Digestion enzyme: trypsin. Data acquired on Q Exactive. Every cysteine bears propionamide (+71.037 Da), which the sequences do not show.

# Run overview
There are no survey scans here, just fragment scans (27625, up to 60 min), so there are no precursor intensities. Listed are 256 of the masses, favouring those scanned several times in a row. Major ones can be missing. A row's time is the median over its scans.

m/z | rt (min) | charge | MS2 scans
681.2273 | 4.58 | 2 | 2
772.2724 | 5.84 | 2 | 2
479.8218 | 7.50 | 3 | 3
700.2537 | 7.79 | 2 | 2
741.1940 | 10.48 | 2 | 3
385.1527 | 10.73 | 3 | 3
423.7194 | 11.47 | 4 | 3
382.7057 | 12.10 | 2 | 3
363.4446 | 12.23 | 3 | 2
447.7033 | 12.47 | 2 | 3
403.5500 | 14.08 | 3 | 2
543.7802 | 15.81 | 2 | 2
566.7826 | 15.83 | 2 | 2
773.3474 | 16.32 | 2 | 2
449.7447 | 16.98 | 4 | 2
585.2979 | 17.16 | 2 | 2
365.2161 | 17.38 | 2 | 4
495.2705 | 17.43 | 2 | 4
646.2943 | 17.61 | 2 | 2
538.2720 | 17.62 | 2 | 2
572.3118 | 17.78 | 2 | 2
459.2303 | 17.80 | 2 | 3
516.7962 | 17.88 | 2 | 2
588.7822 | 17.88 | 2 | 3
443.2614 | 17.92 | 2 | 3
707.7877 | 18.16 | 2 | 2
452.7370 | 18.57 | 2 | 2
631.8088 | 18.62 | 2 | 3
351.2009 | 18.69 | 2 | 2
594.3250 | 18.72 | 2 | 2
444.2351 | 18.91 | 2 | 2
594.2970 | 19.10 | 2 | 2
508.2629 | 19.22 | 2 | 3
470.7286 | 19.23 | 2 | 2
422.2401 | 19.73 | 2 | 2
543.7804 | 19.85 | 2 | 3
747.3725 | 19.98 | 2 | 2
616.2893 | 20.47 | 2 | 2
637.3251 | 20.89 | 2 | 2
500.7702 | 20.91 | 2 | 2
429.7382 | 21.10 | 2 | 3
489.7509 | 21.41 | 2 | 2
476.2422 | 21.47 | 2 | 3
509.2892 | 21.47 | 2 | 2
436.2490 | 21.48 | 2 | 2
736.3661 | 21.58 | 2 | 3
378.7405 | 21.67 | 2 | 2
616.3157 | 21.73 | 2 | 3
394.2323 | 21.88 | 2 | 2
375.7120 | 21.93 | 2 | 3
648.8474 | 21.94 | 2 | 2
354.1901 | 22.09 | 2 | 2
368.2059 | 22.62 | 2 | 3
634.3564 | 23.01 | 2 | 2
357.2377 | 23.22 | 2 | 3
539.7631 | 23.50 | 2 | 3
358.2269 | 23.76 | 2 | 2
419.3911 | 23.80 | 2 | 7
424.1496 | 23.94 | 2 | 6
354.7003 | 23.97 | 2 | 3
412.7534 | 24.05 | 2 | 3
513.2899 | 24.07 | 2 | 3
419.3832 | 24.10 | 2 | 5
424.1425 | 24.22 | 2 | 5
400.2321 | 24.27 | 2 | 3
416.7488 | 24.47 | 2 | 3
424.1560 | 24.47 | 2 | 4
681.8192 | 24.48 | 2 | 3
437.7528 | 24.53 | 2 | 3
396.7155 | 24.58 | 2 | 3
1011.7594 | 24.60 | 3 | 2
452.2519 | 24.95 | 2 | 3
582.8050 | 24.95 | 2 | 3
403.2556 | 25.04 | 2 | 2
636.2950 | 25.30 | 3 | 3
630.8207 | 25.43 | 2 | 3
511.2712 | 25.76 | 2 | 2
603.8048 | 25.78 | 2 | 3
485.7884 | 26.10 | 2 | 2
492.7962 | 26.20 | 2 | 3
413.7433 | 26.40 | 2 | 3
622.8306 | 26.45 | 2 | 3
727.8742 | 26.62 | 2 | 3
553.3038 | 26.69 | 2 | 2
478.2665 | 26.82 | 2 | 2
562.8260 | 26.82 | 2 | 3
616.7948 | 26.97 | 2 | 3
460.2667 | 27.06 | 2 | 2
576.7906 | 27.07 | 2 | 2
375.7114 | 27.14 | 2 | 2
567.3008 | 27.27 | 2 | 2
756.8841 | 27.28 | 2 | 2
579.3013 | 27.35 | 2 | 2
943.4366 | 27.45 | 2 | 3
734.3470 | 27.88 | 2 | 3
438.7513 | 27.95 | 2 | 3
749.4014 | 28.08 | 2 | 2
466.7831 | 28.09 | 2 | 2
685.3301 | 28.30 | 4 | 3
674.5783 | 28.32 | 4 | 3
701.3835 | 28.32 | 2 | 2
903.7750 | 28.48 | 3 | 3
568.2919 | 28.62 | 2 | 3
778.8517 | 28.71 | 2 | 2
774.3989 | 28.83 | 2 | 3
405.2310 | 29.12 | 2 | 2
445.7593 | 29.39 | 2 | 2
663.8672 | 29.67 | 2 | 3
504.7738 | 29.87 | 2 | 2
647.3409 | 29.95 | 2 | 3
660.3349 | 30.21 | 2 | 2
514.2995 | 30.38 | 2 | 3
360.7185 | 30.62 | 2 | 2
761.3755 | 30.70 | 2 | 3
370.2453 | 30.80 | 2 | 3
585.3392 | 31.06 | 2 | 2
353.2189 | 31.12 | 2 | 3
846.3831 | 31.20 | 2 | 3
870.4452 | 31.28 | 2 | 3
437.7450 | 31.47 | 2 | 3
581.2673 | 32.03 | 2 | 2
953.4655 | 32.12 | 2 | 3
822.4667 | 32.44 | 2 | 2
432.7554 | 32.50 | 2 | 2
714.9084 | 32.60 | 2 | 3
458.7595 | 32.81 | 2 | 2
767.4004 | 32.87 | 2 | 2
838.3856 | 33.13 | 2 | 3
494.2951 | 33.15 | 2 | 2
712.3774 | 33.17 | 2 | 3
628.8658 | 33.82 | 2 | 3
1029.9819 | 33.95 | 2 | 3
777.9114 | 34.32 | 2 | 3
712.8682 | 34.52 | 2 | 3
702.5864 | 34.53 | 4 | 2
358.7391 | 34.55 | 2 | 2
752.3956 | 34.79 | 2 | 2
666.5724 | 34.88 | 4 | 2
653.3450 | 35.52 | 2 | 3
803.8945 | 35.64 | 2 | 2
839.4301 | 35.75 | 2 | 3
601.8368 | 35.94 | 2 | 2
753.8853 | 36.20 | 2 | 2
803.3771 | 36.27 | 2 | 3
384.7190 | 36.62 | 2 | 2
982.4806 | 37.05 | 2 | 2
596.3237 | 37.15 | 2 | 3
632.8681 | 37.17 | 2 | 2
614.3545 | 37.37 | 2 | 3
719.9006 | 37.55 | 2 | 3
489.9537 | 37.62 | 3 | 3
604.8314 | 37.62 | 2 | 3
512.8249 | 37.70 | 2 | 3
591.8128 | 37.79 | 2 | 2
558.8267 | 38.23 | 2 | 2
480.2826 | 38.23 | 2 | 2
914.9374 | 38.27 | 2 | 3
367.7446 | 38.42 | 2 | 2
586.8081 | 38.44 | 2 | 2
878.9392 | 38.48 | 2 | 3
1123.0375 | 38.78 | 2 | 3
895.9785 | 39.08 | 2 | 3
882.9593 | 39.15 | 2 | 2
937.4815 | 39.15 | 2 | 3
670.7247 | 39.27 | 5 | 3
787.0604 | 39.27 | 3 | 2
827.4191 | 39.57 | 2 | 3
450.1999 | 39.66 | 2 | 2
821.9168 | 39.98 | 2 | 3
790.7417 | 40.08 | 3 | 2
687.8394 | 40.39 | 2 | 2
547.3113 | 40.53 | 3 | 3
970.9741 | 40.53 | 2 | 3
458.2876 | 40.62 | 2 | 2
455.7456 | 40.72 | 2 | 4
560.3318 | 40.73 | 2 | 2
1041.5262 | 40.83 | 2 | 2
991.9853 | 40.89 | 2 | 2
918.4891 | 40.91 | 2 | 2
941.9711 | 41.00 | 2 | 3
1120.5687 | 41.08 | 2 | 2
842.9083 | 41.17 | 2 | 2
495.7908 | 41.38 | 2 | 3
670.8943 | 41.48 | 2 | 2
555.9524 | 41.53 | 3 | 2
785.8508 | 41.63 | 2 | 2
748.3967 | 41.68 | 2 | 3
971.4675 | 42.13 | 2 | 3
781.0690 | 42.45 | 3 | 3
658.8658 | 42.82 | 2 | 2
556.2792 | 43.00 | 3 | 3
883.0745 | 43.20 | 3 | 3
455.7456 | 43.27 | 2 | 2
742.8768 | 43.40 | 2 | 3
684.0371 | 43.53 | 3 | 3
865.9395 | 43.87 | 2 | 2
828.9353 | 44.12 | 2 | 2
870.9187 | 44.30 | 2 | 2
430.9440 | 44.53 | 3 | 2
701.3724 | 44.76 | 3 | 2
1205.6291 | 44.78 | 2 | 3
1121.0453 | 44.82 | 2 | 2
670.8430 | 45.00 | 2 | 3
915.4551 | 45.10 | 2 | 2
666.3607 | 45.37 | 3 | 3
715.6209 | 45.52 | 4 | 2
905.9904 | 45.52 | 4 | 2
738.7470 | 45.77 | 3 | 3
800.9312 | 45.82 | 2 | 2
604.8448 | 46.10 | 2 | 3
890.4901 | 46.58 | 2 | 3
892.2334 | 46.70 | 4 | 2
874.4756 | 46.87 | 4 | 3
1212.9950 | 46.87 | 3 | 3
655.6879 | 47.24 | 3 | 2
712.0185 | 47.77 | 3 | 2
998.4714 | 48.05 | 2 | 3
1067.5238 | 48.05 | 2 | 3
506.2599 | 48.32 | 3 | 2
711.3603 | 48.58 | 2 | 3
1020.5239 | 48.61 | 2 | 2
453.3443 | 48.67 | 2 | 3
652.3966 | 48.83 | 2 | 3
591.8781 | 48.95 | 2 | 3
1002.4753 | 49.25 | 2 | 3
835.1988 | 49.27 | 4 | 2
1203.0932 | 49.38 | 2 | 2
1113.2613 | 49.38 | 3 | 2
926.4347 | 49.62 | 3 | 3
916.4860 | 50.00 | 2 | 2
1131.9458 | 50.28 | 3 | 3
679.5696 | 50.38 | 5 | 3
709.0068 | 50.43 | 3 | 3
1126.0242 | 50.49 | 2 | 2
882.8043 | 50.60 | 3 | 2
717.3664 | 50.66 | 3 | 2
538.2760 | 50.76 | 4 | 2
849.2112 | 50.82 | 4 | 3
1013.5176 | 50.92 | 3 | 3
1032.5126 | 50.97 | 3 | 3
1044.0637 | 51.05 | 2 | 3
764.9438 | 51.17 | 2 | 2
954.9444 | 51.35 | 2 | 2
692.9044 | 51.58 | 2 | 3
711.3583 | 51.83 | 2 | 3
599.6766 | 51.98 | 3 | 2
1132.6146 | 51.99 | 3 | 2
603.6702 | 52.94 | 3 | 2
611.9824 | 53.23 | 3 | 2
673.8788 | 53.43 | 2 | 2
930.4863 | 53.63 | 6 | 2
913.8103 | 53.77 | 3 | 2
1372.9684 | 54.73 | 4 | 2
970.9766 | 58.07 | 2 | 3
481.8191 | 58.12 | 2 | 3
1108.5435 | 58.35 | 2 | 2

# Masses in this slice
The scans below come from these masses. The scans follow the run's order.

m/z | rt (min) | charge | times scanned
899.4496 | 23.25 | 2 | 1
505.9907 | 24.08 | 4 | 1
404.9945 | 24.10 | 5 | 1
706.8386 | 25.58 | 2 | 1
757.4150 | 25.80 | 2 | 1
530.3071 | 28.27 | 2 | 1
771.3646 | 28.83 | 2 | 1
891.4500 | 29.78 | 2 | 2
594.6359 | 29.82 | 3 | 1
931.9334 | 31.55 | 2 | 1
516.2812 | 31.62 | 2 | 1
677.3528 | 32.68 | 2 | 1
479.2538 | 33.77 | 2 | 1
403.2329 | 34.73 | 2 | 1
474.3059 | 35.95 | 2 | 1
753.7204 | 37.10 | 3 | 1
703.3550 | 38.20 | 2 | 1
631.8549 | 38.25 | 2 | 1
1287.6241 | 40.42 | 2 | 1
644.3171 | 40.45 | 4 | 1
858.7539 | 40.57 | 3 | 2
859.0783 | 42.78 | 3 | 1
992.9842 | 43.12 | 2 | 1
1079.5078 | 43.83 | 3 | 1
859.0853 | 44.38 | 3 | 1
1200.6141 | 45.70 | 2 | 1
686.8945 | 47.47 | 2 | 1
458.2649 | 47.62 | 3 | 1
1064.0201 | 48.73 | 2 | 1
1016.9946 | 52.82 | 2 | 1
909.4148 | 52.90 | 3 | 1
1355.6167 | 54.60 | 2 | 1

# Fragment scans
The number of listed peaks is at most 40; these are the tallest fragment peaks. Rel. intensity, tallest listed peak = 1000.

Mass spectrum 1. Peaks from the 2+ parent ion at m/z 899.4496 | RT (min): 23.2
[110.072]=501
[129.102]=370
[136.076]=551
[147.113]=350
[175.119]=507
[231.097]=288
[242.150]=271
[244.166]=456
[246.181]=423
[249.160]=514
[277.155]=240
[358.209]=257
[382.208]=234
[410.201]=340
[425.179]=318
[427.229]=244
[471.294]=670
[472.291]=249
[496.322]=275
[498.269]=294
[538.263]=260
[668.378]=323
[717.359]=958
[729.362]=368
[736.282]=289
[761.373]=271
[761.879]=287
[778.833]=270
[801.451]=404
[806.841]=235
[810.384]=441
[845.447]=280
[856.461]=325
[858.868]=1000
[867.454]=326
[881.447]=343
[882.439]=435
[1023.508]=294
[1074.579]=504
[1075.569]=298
Marked peaks:
  147.113 y1
  244.166 y2
  358.209 y3
  717.359 y6
  845.447 y7
  761.373 y13²⁺
  277.155 b2
  129.102 y1-H2O
  249.160 a2
  136.076 imm. Y
  761.879 y13²⁺ 13C
Best hit: YISM(+15.99)NVTQKPFDNPK (secure, 99%)

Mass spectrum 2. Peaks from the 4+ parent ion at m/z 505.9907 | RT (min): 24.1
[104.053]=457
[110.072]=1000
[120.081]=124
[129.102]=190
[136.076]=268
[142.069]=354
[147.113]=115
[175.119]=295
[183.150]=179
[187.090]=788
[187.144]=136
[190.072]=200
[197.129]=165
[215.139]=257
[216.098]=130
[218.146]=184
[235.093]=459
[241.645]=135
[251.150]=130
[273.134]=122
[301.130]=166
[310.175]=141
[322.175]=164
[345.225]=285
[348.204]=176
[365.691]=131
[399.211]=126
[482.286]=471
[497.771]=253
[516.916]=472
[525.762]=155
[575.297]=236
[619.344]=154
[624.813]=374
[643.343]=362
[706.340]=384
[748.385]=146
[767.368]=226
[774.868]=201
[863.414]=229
Marked peaks:
  175.119 y1
  345.225 y3
  482.286 y4
  241.645 y4²⁺
  619.344 y5
  310.175 y5²⁺
  748.385 y6
  863.414 y7
  624.813 y11²⁺
  706.340 y12²⁺
  774.868 y13²⁺
  516.916 y13³⁺
  365.691 y6-H2O²⁺
  235.093 a2
  216.098 SQ internal
  251.150 LH internal
  273.134 HY-CO internal
  301.130 HY internal
  348.204 PLH internal
  104.053 imm. M
  110.072 imm. H
  136.076 imm. Y
Best hit: MMPLHYGSQIDEHHAVR (uncertain, 50%); alternatively MMPLHYGSQLDEHHAVR (uncertain, 50%)
The sequence fits with Ile and with Leu.

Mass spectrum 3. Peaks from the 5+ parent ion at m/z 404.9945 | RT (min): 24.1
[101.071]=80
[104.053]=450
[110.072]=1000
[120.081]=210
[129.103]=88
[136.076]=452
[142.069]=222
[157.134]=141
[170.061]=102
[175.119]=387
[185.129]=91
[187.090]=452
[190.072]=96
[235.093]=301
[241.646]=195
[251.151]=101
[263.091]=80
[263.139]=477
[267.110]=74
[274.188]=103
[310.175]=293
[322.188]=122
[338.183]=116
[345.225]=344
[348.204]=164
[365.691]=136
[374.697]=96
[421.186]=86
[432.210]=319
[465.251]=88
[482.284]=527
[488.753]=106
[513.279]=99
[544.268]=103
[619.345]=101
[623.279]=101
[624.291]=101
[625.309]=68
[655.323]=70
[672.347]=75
Marked peaks:
  175.119 y1
  274.188 y2
  345.225 y3
  482.284 y4
  241.646 y4²⁺
  619.345 y5
  310.175 y5²⁺
  374.697 y6²⁺
  432.210 y7²⁺
  488.753 y8²⁺
  263.091 b2
  365.691 y6-H2O²⁺
  544.268 y9-NH3²⁺
  235.093 a2
  251.151 LH internal
  267.110 EH internal
  348.204 PLH internal
  655.323 PLHYGS internal
  101.071 imm. Q
  104.053 imm. M
  110.072 imm. H
  136.076 imm. Y
Best hit: MMPLHYGSQIDEHHAVR (uncertain, 50%); alternatively MMPLHYGSQLDEHHAVR (uncertain, 50%)
The sequence fits with Ile and with Leu.

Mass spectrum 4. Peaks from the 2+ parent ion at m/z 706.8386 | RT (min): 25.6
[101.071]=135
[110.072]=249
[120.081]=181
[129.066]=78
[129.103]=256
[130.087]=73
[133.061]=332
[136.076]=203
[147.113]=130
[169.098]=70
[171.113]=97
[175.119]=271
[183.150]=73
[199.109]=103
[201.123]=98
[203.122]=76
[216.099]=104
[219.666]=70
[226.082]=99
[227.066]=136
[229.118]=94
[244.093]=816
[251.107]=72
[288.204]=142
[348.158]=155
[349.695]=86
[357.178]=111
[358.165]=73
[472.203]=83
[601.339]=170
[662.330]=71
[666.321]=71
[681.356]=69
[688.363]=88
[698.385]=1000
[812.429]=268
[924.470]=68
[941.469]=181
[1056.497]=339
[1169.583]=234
Marked peaks:
  175.119 y1
  288.204 y2
  698.385 y6
  349.695 y6²⁺
  812.429 y7
  941.469 y8
  1056.497 y9
  1169.583 y10
  244.093 b2
  357.178 b3
  472.203 b4
  681.356 y6-NH3
  226.082 b2-H2O
  227.066 b2-NH3
  216.099 a2
  201.123 LD-CO internal
  229.118 LD internal
  358.165 LDE internal
  101.071 imm. Q
Best hit: DQLDENPPSELR (secure, 99%)

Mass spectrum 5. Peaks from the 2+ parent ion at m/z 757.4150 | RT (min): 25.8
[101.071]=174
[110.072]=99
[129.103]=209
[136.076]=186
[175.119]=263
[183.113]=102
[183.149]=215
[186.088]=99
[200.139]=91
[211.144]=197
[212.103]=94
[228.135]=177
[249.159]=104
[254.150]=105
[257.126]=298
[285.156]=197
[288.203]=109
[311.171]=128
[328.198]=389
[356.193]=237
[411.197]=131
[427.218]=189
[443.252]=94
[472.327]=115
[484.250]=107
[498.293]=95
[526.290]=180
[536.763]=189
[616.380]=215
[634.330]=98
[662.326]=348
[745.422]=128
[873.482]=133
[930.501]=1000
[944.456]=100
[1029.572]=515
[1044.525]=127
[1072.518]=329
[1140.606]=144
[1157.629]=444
Marked peaks:
  175.119 y1
  288.203 y2
  616.380 y6
  745.422 y7
  873.482 y8
  930.501 y9
  1029.572 y10
  1157.629 y11
  257.126 b4
  356.193 b5
  484.250 b6
  1140.606 y11-NH3
  101.071 a2
  328.198 a5
  186.088 GQ internal
  200.139 VQ-CO internal
  228.135 VQ internal
  285.156 GVQ internal
Best hit: AGAGVQVGQEGTAVIR at M+1 (secure, 99%)

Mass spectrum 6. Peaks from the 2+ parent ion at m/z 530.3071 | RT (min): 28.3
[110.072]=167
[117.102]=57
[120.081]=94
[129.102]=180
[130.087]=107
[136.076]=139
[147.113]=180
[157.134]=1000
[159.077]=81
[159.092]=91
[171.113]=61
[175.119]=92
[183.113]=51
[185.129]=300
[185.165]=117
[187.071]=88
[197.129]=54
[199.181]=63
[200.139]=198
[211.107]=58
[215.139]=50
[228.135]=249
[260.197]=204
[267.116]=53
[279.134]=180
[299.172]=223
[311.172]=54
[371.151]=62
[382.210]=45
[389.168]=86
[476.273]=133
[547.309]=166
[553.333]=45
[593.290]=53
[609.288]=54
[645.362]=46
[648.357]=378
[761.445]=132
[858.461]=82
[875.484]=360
Marked peaks:
  147.113 y1
  260.197 y2
  476.273 y4
  547.309 y5
  648.357 y6
  761.445 y7
  875.484 y8
  185.129 b2
  299.172 b3
  129.102 y1-H2O
  130.087 y1-NH3
  858.461 y8-NH3
  157.134 a2
  159.077 AS internal
  197.129 LT-H2O internal
  200.139 IN-CO internal
  215.139 LT internal
  228.135 IN internal
  389.168 TASE internal
Best hit: AINLTASEIK (secure, 99%)

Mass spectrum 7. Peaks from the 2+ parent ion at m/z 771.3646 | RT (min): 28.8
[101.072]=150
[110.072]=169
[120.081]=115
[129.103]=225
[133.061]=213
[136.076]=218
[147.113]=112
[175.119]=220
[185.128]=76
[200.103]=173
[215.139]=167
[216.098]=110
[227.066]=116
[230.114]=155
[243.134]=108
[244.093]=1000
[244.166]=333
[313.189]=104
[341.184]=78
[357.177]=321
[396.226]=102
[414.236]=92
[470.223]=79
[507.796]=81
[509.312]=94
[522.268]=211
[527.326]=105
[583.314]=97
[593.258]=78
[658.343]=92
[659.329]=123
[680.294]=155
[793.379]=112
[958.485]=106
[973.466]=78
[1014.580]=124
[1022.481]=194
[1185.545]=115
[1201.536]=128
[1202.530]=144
Marked peaks:
  147.113 y1
  244.166 y2
  593.258 y5
  680.294 y6
  793.379 y7
  1022.481 y9
  1185.545 y10
  244.093 b2
  357.177 b3
  129.103 y1-H2O
  341.184 y3-H2O
  958.485 y9-CH4SO
  227.066 b2-NH3
  216.098 a2
  230.114 TQ internal
  101.072 imm. Q
  136.076 imm. Y
Best hit: DQLYTQLSSM(+15.99)DPK (secure, 99%)

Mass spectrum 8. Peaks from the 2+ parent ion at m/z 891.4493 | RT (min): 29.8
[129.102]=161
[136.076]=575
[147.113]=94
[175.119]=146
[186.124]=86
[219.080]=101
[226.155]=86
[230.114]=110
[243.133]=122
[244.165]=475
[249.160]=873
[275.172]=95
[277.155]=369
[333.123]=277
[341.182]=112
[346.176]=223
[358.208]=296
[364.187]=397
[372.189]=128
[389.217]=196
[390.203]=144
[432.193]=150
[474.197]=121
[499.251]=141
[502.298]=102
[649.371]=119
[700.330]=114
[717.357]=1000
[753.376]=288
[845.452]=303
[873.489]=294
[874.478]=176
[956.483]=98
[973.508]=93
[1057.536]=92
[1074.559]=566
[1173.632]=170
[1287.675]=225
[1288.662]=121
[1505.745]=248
Relative to scan 1, the neutral mass is about 16.00 Da lighter. The peaks in common include that scan's b2, y1, y2, y3, y6 and y7. Moved by the same mass, divided by the ion's charge: scan 1's y13²⁺ to 753.376.
Marked peaks:
  147.113 y1
  244.165 y2
  358.208 y3
  717.357 y6
  845.452 y7
  973.508 y8
  1074.559 y9
  1173.632 y10
  1287.675 y11
  1505.745 y13
  753.376 y13²⁺
  277.155 b2
  364.187 b3
  129.102 y1-H2O
  226.155 y2-H2O
  341.182 y3-NH3
  700.330 y6-NH3
  956.483 y8-NH3
  1057.536 y9-NH3
  346.176 b3-H2O
  249.160 a2
  219.080 SM internal
  230.114 TQ internal
  333.123 SMN internal
  432.193 SMNV internal
  474.197 PFDN internal
  136.076 imm. Y
Best hit: YISMNVTQKPFDNPK (secure, 99%)

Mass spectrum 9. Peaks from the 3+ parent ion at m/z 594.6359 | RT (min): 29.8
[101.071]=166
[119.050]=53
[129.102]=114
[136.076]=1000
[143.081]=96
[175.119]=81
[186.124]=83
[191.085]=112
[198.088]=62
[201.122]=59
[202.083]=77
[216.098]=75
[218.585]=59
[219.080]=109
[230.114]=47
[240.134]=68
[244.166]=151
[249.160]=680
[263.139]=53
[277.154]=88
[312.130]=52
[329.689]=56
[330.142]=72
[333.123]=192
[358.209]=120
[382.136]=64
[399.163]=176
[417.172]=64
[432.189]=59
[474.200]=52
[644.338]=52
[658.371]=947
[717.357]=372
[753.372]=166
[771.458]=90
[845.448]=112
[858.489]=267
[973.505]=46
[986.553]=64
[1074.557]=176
Same neutral mass as scan 8, in a different charge state and at about the same time. Recurring here: scan 8's b2, y2, y3, y6, y7, y8, y9 and y13²⁺.
Marked peaks:
  244.166 y2
  358.209 y3
  717.357 y6
  845.448 y7
  973.505 y8
  1074.557 y9
  644.338 y11²⁺
  753.372 y13²⁺
  277.154 b2
  129.102 y1-H2O
  249.160 a2
  191.085 SM-CO internal
  201.122 IS internal
  219.080 SM internal
  230.114 TQ internal
  333.123 SMN internal
  432.189 SMNV internal
  474.200 PFDN internal
  101.071 imm. Q
  136.076 imm. Y
Best hit: YISMNVTQKPFDNPK (secure, 99%)
Apparently also in the isolation window: NSQSIPAAMLR (2+, m/z 594.32): y1 175.119, b2 202.083, b3 330.142, b4 417.172, y6 658.371, y7 771.458, y8 858.489

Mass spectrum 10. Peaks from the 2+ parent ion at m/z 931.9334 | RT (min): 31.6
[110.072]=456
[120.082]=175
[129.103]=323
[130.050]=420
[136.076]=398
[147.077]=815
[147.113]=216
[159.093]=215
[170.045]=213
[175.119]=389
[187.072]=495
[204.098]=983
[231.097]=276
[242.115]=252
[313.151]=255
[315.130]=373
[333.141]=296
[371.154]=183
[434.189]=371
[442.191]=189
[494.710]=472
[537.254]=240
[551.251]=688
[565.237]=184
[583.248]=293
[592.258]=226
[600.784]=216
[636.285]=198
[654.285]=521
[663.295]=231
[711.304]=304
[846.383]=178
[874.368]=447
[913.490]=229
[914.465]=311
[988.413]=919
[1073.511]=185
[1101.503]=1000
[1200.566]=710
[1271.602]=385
Marked peaks:
  147.077 y1
  204.098 y2
  333.141 y3
  434.189 y4
  592.258 y6
  663.295 y7
  583.248 b6
  654.285 b7
  711.304 b8
  874.368 b9
  988.413 b10
  494.710 b10²⁺
  1101.503 b11
  551.251 b11²⁺
  1200.566 b12
  600.784 b12²⁺
  1271.602 b13
  130.050 y1-NH3
  187.072 y2-NH3
  315.130 y3-H2O
  565.237 b6-H2O
  231.097 TE internal
  110.072 imm. H
  136.076 imm. Y
Best hit: TGHTDAAGYNLVASATEGQ (secure, 99%)

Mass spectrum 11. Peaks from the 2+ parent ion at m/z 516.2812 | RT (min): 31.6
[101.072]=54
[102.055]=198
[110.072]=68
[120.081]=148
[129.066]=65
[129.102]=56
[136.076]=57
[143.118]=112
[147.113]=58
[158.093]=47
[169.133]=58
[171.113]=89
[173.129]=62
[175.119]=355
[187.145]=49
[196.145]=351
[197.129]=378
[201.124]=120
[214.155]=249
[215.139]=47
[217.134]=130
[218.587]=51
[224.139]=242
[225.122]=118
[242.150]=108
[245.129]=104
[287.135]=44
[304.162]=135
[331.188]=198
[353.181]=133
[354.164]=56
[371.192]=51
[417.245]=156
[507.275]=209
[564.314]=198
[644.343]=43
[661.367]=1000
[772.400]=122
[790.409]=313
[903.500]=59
Marked peaks:
  175.119 y1
  304.162 y2
  417.245 y3
  564.314 y4
  661.367 y5
  331.188 y5²⁺
  790.409 y6
  903.500 y7
  242.150 b2
  371.192 b3
  158.093 y1-NH3
  287.135 y2-NH3
  644.343 y5-NH3
  772.400 y6-H2O
  224.139 b2-H2O
  225.122 b2-NH3
  353.181 b3-H2O
  354.164 b3-NH3
  101.072 a1
  214.155 a2
  507.275 parent-H2O²⁺
  217.134 PF-CO internal
  245.129 PF internal
  102.055 imm. E
  120.081 imm. F
Best hit: QLEPFIER (secure, 99%)

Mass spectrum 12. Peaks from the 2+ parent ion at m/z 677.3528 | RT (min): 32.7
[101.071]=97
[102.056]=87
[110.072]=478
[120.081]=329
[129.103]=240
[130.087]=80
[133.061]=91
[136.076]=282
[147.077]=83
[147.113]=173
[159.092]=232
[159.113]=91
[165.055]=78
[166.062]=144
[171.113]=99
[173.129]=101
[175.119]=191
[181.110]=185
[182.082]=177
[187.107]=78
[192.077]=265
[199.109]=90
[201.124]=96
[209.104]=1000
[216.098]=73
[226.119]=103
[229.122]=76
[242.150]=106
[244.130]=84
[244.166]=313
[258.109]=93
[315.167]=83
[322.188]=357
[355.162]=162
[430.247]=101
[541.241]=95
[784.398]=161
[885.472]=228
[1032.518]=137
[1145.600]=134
Marked peaks:
  147.113 y1
  244.166 y2
  430.247 y3
  784.398 y6
  1032.518 y8
  1145.600 y9
  209.104 b2
  322.188 b3
  129.103 y1-H2O
  130.087 y1-NH3
  181.110 a2
  171.113 TP-CO internal
  199.109 TP internal
  226.119 PQ internal
  258.109 QE internal
  355.162 PQE internal
  541.241 PQEW internal
  101.071 imm. Q
  102.056 imm. E
  110.072 imm. H
  120.081 imm. F
  159.092 imm. W
Best hit: AHLFTPQEWPK (secure, 99%)

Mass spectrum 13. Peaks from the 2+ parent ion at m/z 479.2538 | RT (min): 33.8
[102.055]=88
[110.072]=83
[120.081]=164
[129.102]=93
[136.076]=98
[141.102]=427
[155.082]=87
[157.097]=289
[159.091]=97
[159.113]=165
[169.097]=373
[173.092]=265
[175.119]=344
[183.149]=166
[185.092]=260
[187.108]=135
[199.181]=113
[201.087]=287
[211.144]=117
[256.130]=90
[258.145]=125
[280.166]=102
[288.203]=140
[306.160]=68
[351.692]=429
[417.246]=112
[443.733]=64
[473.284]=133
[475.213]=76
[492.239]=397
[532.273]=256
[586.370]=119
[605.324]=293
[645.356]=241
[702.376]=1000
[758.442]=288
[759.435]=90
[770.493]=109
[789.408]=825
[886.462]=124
Marked peaks:
  175.119 y1
  306.160 y2
  492.239 y3
  605.324 y4
  702.376 y5
  351.692 y5²⁺
  789.408 y6
  886.462 y7
  443.733 y7²⁺
  169.097 b2
  256.130 b3
  475.213 y3-NH3
  141.102 a2
  157.097 PS-CO internal
  183.149 PL-CO internal
  185.092 PS internal
  211.144 PL internal
  159.091 imm. W
Best hit: APSPLWMR (secure, 99%)
Apparently also in the isolation window: SVALILAGGR (2+, m/z 478.80): b2 187.108, b3 258.145, y5 473.284, y6 586.370, y8 770.493

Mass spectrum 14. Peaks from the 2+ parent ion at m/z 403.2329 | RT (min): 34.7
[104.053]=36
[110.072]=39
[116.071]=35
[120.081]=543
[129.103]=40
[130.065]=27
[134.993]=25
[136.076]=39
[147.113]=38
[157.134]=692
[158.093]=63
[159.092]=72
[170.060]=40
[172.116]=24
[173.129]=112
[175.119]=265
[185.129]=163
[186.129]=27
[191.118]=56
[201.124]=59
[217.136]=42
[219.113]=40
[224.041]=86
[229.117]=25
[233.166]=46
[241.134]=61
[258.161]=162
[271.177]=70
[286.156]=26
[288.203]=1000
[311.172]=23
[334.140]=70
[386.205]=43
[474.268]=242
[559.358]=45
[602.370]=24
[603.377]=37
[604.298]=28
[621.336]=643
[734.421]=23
Marked peaks:
  175.119 y1
  288.203 y2
  474.268 y4
  621.336 y5
  311.172 y5²⁺
  734.421 y6
  185.129 b2
  158.093 y1-NH3
  271.177 y2-NH3
  386.205 y3-NH3
  157.134 a2
  191.118 FA-CO internal
  201.124 DL-CO internal
  219.113 FA internal
  229.117 DL internal
  334.140 FAD internal
  120.081 imm. F
Best hit: ALFADLR (favoured, 80%)

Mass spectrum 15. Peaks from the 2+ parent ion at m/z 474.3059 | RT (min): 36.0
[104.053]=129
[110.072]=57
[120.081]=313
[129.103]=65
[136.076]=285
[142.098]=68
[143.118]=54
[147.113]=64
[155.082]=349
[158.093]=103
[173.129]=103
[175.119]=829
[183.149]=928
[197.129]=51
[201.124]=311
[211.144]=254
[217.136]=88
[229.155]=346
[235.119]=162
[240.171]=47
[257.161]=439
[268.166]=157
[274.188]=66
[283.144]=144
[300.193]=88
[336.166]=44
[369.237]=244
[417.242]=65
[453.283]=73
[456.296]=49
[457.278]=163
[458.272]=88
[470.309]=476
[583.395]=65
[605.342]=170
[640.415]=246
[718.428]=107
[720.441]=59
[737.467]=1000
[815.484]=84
Marked peaks:
  175.119 y1
  274.188 y2
  470.309 y4
  583.395 y5
  640.415 y6
  737.467 y7
  369.237 y7²⁺
  211.144 b2
  158.093 y1-NH3
  257.161 y2-NH3
  453.283 y4-NH3
  720.441 y7-NH3
  183.149 a2
  155.082 PG internal
  197.129 PV internal
  268.166 LPG internal
Best hit: PLPGLPVVR (secure, 99%)

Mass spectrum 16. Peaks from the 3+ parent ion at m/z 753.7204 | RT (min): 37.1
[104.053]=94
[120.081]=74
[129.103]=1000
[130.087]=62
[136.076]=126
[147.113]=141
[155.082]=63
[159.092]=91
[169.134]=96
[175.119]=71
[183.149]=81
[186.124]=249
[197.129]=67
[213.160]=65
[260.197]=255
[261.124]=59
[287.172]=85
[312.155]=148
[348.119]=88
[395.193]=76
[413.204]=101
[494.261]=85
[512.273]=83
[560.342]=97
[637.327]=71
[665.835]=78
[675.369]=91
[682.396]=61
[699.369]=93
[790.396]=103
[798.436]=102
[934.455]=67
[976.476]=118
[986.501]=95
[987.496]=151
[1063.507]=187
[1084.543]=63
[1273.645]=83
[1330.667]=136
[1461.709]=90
Marked peaks:
  147.113 y1
  260.197 y2
  560.342 y5
  675.369 y6
  790.396 y7
  976.476 y8
  1063.507 y9
  1273.645 y11
  637.327 y11²⁺
  1330.667 y12
  665.835 y12²⁺
  1461.709 y13
  287.172 b3
  699.369 b7
  798.436 b8
  986.501 b10
  129.103 y1-H2O
  130.087 y1-NH3
  934.455 b18-NH3²⁺
  155.082 GP internal
  169.134 PV-CO internal
  186.124 GK internal
  197.129 PV internal
  312.155 PVD internal
  413.204 PVDT internal
  512.273 PVDTV internal
  104.053 imm. M
  159.092 imm. W
Best hit: TGKPVDTVMGPLSWDDKGDLK (secure, 99%)

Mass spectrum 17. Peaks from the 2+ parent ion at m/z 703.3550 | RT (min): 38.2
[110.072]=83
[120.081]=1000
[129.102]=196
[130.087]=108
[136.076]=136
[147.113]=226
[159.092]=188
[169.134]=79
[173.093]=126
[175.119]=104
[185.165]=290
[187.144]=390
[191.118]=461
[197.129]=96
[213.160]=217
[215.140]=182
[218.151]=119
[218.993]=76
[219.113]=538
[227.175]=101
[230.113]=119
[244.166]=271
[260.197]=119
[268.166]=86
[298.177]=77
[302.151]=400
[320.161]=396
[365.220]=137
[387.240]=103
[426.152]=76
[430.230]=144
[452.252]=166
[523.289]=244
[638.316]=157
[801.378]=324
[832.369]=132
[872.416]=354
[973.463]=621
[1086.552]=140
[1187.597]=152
Marked peaks:
  147.113 y1
  218.151 y2
  365.220 y3
  452.252 y4
  523.289 y5
  638.316 y6
  801.378 y7
  872.416 y8
  973.463 y9
  1086.552 y10
  1187.597 y11
  219.113 b2
  320.161 b3
  129.102 y1-H2O
  130.087 y1-NH3
  302.151 b3-H2O
  191.118 a2
  173.093 AT internal
  187.144 TL-CO internal
  197.129 TL-H2O internal
  215.140 TL internal
  120.081 imm. F
  136.076 imm. Y
Best hit: FATLTAYDASFAK (secure, 99%)

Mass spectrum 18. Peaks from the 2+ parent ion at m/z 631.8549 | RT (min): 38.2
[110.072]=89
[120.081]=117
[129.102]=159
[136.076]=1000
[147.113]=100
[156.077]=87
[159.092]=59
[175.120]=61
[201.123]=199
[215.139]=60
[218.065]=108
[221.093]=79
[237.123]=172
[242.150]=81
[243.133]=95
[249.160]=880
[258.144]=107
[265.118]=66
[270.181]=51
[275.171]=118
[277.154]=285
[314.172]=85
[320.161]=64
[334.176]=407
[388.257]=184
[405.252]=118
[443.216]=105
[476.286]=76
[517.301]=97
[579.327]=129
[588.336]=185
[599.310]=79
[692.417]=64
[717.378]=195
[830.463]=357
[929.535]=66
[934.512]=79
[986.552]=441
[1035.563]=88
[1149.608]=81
Marked peaks:
  147.113 y1
  275.171 y2
  388.257 y3
  517.301 y4
  588.336 y5
  717.378 y6
  830.463 y7
  929.535 y8
  986.552 y9
  1149.608 y10
  277.154 b2
  334.176 b3
  129.102 y1-H2O
  258.144 y2-NH3
  249.160 a2
  215.139 LE-CO internal
  221.093 YG internal
  242.150 LQ internal
  243.133 LE internal
  270.181 GVL internal
  314.172 LEA internal
  320.161 YGV internal
  443.216 LEAE internal
  136.076 imm. Y
Best hit: LYGVLEAELQK (secure, 99%)

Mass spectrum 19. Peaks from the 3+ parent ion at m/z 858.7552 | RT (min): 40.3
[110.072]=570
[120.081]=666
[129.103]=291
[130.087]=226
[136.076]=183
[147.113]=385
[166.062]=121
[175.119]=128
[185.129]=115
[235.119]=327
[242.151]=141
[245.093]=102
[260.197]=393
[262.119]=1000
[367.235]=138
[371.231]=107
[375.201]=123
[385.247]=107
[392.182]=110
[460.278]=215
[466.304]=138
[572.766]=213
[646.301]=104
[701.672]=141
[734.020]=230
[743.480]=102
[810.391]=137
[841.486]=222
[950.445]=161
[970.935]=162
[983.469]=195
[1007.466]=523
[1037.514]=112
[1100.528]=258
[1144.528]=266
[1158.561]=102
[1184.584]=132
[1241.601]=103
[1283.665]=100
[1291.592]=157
Marked peaks:
  147.113 y1
  260.197 y2
  460.278 y4
  950.445 y10
  1007.466 y11
  1144.528 y12
  572.766 y12²⁺
  1291.592 y13
  646.301 y13²⁺
  983.469 y19²⁺
  1100.528 y21²⁺
  734.020 y21³⁺
  262.119 b2
  375.201 b3
  810.391 b7
  1037.514 b9
  1184.584 b10
  1283.665 b11
  129.103 y1-H2O
  130.087 y1-NH3
  371.231 y3-H2O
  245.093 b2-NH3
  235.119 PH internal
  110.072 imm. H
  120.081 imm. F
Best hit: FNLPHNSLNFVFHGGSGSSDAEIK (secure, 99%)

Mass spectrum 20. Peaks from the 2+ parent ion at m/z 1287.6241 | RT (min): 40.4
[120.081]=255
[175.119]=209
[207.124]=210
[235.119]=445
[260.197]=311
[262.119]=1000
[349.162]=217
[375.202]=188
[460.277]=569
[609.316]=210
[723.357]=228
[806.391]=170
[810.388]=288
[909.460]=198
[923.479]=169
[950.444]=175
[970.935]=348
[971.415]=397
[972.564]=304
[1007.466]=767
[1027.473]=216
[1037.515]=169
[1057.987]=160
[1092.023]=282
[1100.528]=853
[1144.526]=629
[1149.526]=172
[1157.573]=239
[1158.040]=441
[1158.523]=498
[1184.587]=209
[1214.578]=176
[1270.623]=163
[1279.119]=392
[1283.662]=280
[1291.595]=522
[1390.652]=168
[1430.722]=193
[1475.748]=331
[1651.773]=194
The same neutral mass as scan 19, at another charge and at about the same time. The peaks in common include scan 19's b11, y2, y4, y10, y11, y12, y13 and y21²⁺.
Marked peaks:
  260.197 y2
  460.277 y4
  806.391 y8
  950.444 y10
  1007.466 y11
  1144.526 y12
  1291.595 y13
  1390.652 y14
  1651.773 y16
  1100.528 y21²⁺
  262.119 b2
  375.202 b3
  609.316 b5
  723.357 b6
  810.388 b7
  923.479 b8
  1037.515 b9
  1184.587 b10
  1283.662 b11
  1430.722 b12
  1057.987 b20²⁺
  1158.040 b22²⁺
  1214.578 b23²⁺
  1092.023 y21-NH3²⁺
  1149.526 b22-NH3²⁺
  1279.119 parent-NH3²⁺
  207.124 PH-CO internal
  235.119 PH internal
  349.162 PHN internal
  120.081 imm. F
Best hit: FNLPHNSLNFVFHGGSGSSDAEIK (secure, 99%)

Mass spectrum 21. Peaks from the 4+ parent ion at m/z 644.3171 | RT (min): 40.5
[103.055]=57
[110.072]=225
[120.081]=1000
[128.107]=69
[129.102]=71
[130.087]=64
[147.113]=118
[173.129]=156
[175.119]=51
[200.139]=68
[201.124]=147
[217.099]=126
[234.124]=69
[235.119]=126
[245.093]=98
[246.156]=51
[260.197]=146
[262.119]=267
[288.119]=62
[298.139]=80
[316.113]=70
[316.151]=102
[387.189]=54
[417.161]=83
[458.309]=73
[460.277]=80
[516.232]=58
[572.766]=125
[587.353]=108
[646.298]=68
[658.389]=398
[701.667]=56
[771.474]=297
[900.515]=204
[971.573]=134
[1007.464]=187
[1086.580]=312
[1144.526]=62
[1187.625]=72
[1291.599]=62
Same neutral mass as scan 19, in a different charge state and at about the same time. Recurring here: scan 19's y1, y2, y4, y11, y12, y12²⁺, y13 and y13²⁺.
Marked peaks:
  147.113 y1
  260.197 y2
  460.277 y4
  1007.464 y11
  1144.526 y12
  572.766 y12²⁺
  1291.599 y13
  646.298 y13²⁺
  701.667 y20³⁺
  262.119 b2
  129.102 y1-H2O
  130.087 y1-NH3
  245.093 b2-NH3
  234.124 a2
  173.129 SL-CO internal
  201.124 SL internal
  235.119 PH internal
  316.113 DAE internal
  110.072 imm. H
  120.081 imm. F
Best hit: FNLPHNSLNFVFHGGSGSSDAEIK (probable, 90%)

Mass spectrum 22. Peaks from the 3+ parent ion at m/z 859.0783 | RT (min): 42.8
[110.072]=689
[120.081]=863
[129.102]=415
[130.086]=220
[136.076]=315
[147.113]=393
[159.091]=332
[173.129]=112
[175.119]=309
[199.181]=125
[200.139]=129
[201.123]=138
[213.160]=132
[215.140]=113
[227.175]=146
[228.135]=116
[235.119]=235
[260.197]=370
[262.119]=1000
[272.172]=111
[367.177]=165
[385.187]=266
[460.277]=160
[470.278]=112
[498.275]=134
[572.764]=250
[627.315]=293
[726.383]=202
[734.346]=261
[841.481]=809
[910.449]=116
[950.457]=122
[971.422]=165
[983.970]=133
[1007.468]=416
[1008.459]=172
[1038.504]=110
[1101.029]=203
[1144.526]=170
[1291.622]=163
Relative to scan 19, this peptide measures about 0.97 Da heavier. Recurring here: scan 19's b2, y1, y2, y4, y10, y11, y12 and y12²⁺. Moved by the same mass, divided by the ion's charge: scan 19's b9 to 1038.504, y19²⁺ to 983.970, y21²⁺ to 1101.029, y21³⁺ to 734.346.
Marked peaks:
  147.113 y1
  260.197 y2
  460.277 y4
  950.457 y10
  1007.468 y11
  1144.526 y12
  572.764 y12²⁺
  983.970 y19²⁺
  1101.029 y21²⁺
  734.346 y21³⁺
  262.119 b2
  1038.504 b9
  129.102 y1-H2O
  130.086 y1-NH3
  173.129 SL-CO internal
  200.139 NL-CO internal
  201.123 SL internal
  228.135 NL internal
  235.119 PH internal
  110.072 imm. H
  120.081 imm. F
Best hit: FNLPHNSLN(+0.98)FVFHGGSGSSDAEIK (uncertain, 50%); alternatively FNLPHN(+0.98)SLNFVFHGGSGSSDAEIK (outside chance, 35%)
These differ only in where the modification sits.

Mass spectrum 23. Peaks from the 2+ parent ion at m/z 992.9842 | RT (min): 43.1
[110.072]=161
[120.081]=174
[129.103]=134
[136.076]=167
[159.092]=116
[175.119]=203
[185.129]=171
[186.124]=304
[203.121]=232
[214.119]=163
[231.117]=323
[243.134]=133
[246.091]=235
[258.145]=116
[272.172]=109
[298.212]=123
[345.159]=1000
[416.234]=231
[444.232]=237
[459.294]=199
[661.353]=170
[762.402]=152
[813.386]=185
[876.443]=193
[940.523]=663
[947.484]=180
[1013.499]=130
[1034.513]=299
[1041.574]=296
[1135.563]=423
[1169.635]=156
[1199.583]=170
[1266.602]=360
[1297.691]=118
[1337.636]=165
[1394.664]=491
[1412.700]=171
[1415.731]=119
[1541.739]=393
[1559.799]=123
Marked peaks:
  459.294 y4
  661.353 y6
  762.402 y7
  876.443 y8
  947.484 y9
  1034.513 y10
  1135.563 y11
  1266.602 y12
  1337.636 y13
  1394.664 y14
  1541.739 y15
  231.117 b2
  345.159 b3
  444.232 b4
  129.103 y1-H2O
  258.145 y2-NH3
  203.121 a2
  416.234 a4
  186.124 NV-CO internal
  214.119 NV internal
  246.091 MN internal
  120.081 imm. F
Best hit: VMNVFGAMTSANTSDALQK (secure, 99%)
Apparently also in the isolation window: ALLEFDQQTPALQNEIR (2+, m/z 993.52): y1 175.119, b2 185.129, b3 298.212, y8 940.523, y9 1041.574, y10 1169.635, y11 1297.691

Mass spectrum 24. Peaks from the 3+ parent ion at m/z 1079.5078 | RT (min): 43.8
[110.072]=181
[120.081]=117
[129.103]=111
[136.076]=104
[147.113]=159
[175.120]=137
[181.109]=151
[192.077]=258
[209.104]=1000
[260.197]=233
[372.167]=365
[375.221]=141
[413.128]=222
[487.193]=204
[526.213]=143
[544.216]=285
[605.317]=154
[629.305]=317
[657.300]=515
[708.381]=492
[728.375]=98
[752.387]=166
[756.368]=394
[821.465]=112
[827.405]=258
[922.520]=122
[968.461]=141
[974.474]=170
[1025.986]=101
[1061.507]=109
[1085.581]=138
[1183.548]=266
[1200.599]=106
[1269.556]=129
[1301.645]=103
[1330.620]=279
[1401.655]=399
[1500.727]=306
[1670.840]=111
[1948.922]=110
Marked peaks:
  175.120 y1
  708.381 y6
  821.465 y7
  922.520 y8
  1085.581 y9
  1200.599 y10
  1301.645 y11
  1025.986 y18²⁺
  544.216 b5
  968.461 y17-H2O²⁺
  413.128 b4-H2O
  526.213 b5-H2O
  110.072 imm. H
  136.076 imm. Y
Best hit: EEGDLQVGINEPYAMTDATDYTLPVHAER at M+2 (probable, 85%)

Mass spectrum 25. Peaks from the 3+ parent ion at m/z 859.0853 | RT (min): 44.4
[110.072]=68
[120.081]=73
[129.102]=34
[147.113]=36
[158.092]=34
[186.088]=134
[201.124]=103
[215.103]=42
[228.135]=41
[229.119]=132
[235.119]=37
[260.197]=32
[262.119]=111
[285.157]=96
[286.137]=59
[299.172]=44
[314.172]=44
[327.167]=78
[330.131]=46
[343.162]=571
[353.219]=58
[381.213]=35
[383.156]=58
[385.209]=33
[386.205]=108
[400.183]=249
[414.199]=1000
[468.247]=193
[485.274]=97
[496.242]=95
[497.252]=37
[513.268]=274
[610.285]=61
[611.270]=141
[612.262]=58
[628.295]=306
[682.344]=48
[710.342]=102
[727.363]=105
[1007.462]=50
Marked peaks:
  147.113 y1
  260.197 y2
  1007.462 y11
  262.119 b2
  129.102 y1-H2O
  110.072 imm. H
  120.081 imm. F
Best hit: FNLPHNSLNFVFHGGSGSSDAEIK at M+1 (uncertain, 55%)

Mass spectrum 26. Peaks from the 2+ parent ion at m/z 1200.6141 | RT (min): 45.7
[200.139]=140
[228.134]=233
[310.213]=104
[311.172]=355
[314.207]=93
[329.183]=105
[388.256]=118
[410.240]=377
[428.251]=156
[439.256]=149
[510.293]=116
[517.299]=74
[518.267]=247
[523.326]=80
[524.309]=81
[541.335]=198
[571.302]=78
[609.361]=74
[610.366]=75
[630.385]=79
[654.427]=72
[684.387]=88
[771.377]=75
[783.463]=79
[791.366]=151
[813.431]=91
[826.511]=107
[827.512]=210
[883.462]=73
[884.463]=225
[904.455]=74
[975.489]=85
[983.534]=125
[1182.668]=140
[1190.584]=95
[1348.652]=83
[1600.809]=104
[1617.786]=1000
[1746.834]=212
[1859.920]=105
Marked peaks:
  518.267 y4
  791.366 y7
  904.455 y8
  975.489 y9
  1190.584 y11
  1348.652 y13
  1617.786 y16
  1746.834 y17
  1859.920 y18
  228.134 b2
  329.183 b3
  428.251 b4
  541.335 b5
  654.427 b6
  783.463 b7
  311.172 b3-H2O
  410.240 b4-H2O
  523.326 b5-H2O
  524.309 b5-NH3
  200.139 a2
  314.207 ITV internal
Best hit: NITVLLEPATSASQALSADSQQR (probable, 90%)

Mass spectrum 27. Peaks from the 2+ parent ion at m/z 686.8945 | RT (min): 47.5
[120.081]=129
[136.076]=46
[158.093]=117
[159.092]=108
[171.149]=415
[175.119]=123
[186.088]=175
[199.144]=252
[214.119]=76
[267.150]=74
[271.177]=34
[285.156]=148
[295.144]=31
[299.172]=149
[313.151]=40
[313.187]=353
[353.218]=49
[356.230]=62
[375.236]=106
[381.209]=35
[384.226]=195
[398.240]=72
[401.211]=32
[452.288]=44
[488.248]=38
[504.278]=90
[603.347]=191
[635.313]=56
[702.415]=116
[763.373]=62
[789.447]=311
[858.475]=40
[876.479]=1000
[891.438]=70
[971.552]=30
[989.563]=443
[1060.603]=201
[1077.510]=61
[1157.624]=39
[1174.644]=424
Marked peaks:
  175.119 y1
  375.236 y3
  504.278 y4
  603.347 y5
  702.415 y6
  789.447 y7
  876.479 y8
  989.563 y9
  1060.603 y10
  1174.644 y11
  199.144 b2
  313.187 b3
  384.226 b4
  158.093 y1-NH3
  271.177 y2-NH3
  858.475 y8-H2O
  971.552 y9-H2O
  1157.624 y11-NH3
  171.149 a2
  356.230 a4
  186.088 NA internal
  214.119 VN internal
  285.156 VNA internal
  299.172 NAL internal
  398.240 VNAL internal
Best hit: VVNALSSVVESLR (secure, 99%)
Apparently also in the isolation window: FFWQQFSPER (2+, m/z 686.33): b2 295.144, y4 488.248, y5 635.313, y6 763.373, y7 891.438, y8 1077.510

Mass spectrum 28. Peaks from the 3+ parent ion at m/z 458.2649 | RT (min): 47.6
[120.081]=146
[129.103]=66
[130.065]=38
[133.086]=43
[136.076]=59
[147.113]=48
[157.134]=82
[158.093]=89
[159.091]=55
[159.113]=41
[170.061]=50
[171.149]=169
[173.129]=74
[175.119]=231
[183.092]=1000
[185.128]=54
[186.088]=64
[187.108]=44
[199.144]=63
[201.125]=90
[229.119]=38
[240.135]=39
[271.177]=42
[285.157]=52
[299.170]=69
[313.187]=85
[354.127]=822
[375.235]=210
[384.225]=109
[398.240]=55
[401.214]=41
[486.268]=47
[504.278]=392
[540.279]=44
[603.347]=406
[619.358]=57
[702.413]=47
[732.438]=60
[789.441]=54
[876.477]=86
The same neutral mass as scan 27, at another charge and at about the same time. Recurring here: that scan's b4, y1, y3, y4, y5, y6, y7 and y8.
Marked peaks:
  175.119 y1
  375.235 y3
  504.278 y4
  603.347 y5
  702.413 y6
  789.441 y7
  876.477 y8
  199.144 b2
  313.187 b3
  384.225 b4
  158.093 y1-NH3
  271.177 y2-NH3
  486.268 y4-H2O
  171.149 a2
  285.157 VNA internal
  299.170 NAL internal
  398.240 VNAL internal
Best hit: VVNALSSVVESLR (secure, 99%)

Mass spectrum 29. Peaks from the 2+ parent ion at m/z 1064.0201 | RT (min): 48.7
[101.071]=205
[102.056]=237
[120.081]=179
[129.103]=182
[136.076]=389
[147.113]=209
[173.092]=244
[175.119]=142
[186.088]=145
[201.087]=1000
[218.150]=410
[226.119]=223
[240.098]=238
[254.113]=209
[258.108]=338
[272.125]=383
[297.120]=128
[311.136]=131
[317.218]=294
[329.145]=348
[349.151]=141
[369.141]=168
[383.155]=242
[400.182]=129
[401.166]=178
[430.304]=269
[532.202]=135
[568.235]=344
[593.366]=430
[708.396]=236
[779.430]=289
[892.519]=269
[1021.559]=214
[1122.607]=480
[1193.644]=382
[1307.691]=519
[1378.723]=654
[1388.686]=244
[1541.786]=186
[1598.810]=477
Marked peaks:
  147.113 y1
  218.150 y2
  317.218 y3
  430.304 y4
  593.366 y5
  708.396 y6
  779.430 y7
  892.519 y8
  1021.559 y9
  1122.607 y10
  1193.644 y11
  1307.691 y12
  1378.723 y13
  1541.786 y14
  1598.810 y15
  201.087 b2
  272.125 b3
  401.166 b4
  129.103 y1-H2O
  254.113 b3-H2O
  383.155 b4-H2O
  568.235 b6-H2O
  102.056 a1
  173.092 a2
  186.088 QG internal
  240.098 EQ-H2O internal
  258.108 EQ internal
  311.136 AEQ-H2O internal
  329.145 AEQ internal
  349.151 QGY internal
  400.182 AAEQ internal
  101.071 imm. Q
  136.076 imm. Y
Best hit: EAAEQGYANATELADYLVAK (secure, 99%)

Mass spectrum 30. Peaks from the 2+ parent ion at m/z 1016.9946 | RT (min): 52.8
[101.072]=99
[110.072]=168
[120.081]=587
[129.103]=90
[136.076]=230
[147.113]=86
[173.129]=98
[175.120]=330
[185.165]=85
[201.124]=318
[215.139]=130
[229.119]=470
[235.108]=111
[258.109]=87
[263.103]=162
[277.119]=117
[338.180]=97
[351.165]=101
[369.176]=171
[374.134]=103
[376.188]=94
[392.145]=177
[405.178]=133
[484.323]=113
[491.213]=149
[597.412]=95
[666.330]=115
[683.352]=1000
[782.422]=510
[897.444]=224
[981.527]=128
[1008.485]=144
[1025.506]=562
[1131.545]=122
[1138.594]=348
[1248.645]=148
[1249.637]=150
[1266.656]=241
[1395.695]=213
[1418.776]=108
Marked peaks:
  175.120 y1
  338.180 y2
  683.352 y5
  782.422 y6
  897.444 y7
  1025.506 y8
  1138.594 y9
  1266.656 y10
  1395.695 y11
  229.119 b2
  376.188 b3
  491.213 b4
  666.330 y5-NH3
  1248.645 y10-H2O
  1249.637 y10-NH3
  201.124 a2
  235.108 FD-CO internal
  258.109 EQ internal
  263.103 FD internal
  277.119 EF internal
  374.134 EFD-H2O internal
  392.145 EFD internal
  405.178 FEQ internal
  101.072 imm. Q
  120.081 imm. F
  136.076 imm. Y
Best hit: VEFDFEQIQDVPTFYR (probable, 90%)

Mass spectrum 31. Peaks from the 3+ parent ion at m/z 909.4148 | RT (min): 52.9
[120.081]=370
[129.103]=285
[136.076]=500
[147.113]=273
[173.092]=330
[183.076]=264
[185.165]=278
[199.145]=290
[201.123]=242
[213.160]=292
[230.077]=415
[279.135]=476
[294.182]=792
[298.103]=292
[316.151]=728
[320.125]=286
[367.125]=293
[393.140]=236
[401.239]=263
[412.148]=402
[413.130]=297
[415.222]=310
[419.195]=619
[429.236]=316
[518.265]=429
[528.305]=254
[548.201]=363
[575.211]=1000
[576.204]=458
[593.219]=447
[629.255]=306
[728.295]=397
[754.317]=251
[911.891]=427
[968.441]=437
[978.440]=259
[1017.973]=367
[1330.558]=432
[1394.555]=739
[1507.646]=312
Marked peaks:
  147.113 y1
  294.182 y2
  728.295 y6
  978.440 y8
  1394.555 y12
  1507.646 y13
  754.317 y13²⁺
  911.891 y16²⁺
  968.441 y17²⁺
  1017.973 y18²⁺
  593.219 b5
  129.103 y1-H2O
  1330.558 y12-CH4SO
  183.076 b2-H2O
  298.103 b3-H2O
  412.148 b4-H2O
  413.130 b4-NH3
  575.211 b5-H2O
  576.204 b5-NH3
  173.092 a2
  185.165 VL-CO internal
  199.145 VV internal
  201.123 LS internal
  213.160 VL internal
  230.077 DN internal
  316.151 LSD internal
  393.140 DNY internal
  415.222 VLSD internal
  429.236 LSDI internal
  120.081 imm. F
  136.076 imm. Y
Best hit: EADNYVVLSDILGDEDHLGDM(+15.99)DFK (probable, 90%)

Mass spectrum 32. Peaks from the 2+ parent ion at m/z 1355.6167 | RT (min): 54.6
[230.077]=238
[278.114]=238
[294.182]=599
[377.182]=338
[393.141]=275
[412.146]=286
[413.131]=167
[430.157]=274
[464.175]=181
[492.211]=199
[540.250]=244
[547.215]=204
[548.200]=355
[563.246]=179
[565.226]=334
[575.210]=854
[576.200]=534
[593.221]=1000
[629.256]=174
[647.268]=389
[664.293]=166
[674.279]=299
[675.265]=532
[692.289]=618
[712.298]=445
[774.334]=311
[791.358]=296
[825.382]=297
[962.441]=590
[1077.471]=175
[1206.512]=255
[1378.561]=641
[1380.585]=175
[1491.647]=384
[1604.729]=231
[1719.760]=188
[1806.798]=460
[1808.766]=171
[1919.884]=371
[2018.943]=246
Compared with scan 31, this peptide measures about 16.00 Da lighter. Recurring here: that scan's b5 and y2. Shifted by that mass: scan 31's y6 to 712.298, y8 to 962.441, y12 to 1378.561, y13 to 1491.647.
Marked peaks:
  294.182 y2
  540.250 y4
  712.298 y6
  825.382 y7
  962.441 y8
  1077.471 y9
  1206.512 y10
  1378.561 y12
  1491.647 y13
  1604.729 y14
  1719.760 y15
  1806.798 y16
  1919.884 y17
  2018.943 y18
  430.157 b4
  593.221 b5
  692.289 b6
  791.358 b7
  412.146 b4-H2O
  413.131 b4-NH3
  575.210 b5-H2O
  576.200 b5-NH3
  674.279 b6-H2O
  675.265 b6-NH3
  774.334 b7-NH3
  565.226 a5
  664.293 a6
  230.077 DN internal
  278.114 NY internal
  377.182 NYV internal
  393.141 DNY internal
  464.175 ADNY internal
  492.211 DNYV internal
Best hit: EADNYVVLSDILGDEDHLGDMDFK (secure, 99%)

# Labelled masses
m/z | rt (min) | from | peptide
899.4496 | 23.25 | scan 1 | YISM(+15.99)NVTQKPFDNPK
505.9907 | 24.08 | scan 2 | MMPLHYGSQIDEHHAVR (I or L uncertain)
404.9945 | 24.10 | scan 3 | MMPLHYGSQIDEHHAVR (I or L uncertain)
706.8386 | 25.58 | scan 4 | DQLDENPPSELR
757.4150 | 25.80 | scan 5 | AGAGVQVGQEGTAVIR at M+1
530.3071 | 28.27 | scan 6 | AINLTASEIK
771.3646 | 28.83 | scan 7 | DQLYTQLSSM(+15.99)DPK
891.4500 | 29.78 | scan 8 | YISMNVTQKPFDNPK
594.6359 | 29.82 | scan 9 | YISMNVTQKPFDNPK
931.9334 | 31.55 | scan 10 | TGHTDAAGYNLVASATEGQ
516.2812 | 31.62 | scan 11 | QLEPFIER
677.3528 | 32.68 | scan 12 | AHLFTPQEWPK
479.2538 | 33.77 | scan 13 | APSPLWMR
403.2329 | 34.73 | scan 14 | ALFADLR (uncertain)
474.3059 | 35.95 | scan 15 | PLPGLPVVR
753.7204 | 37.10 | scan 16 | TGKPVDTVMGPLSWDDKGDLK
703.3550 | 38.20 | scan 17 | FATLTAYDASFAK
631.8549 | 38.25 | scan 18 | LYGVLEAELQK
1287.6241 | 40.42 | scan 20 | FNLPHNSLNFVFHGGSGSSDAEIK
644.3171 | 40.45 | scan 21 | FNLPHNSLNFVFHGGSGSSDAEIK
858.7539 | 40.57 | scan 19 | FNLPHNSLNFVFHGGSGSSDAEIK
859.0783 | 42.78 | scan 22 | FNLPHNSLN(+0.98)FVFHGGSGSSDAEIK (site uncertain)
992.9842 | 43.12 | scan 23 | VMNVFGAMTSANTSDALQK
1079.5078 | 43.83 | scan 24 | EEGDLQVGINEPYAMTDATDYTLPVHAER at M+2
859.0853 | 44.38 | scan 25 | FNLPHNSLNFVFHGGSGSSDAEIK at M+1 (uncertain)
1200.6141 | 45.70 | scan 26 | NITVLLEPATSASQALSADSQQR
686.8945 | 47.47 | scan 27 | VVNALSSVVESLR
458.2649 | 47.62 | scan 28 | VVNALSSVVESLR
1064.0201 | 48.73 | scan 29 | EAAEQGYANATELADYLVAK
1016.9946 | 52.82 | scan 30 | VEFDFEQIQDVPTFYR
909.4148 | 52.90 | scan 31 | EADNYVVLSDILGDEDHLGDM(+15.99)DFK
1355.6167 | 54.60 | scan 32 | EADNYVVLSDILGDEDHLGDMDFK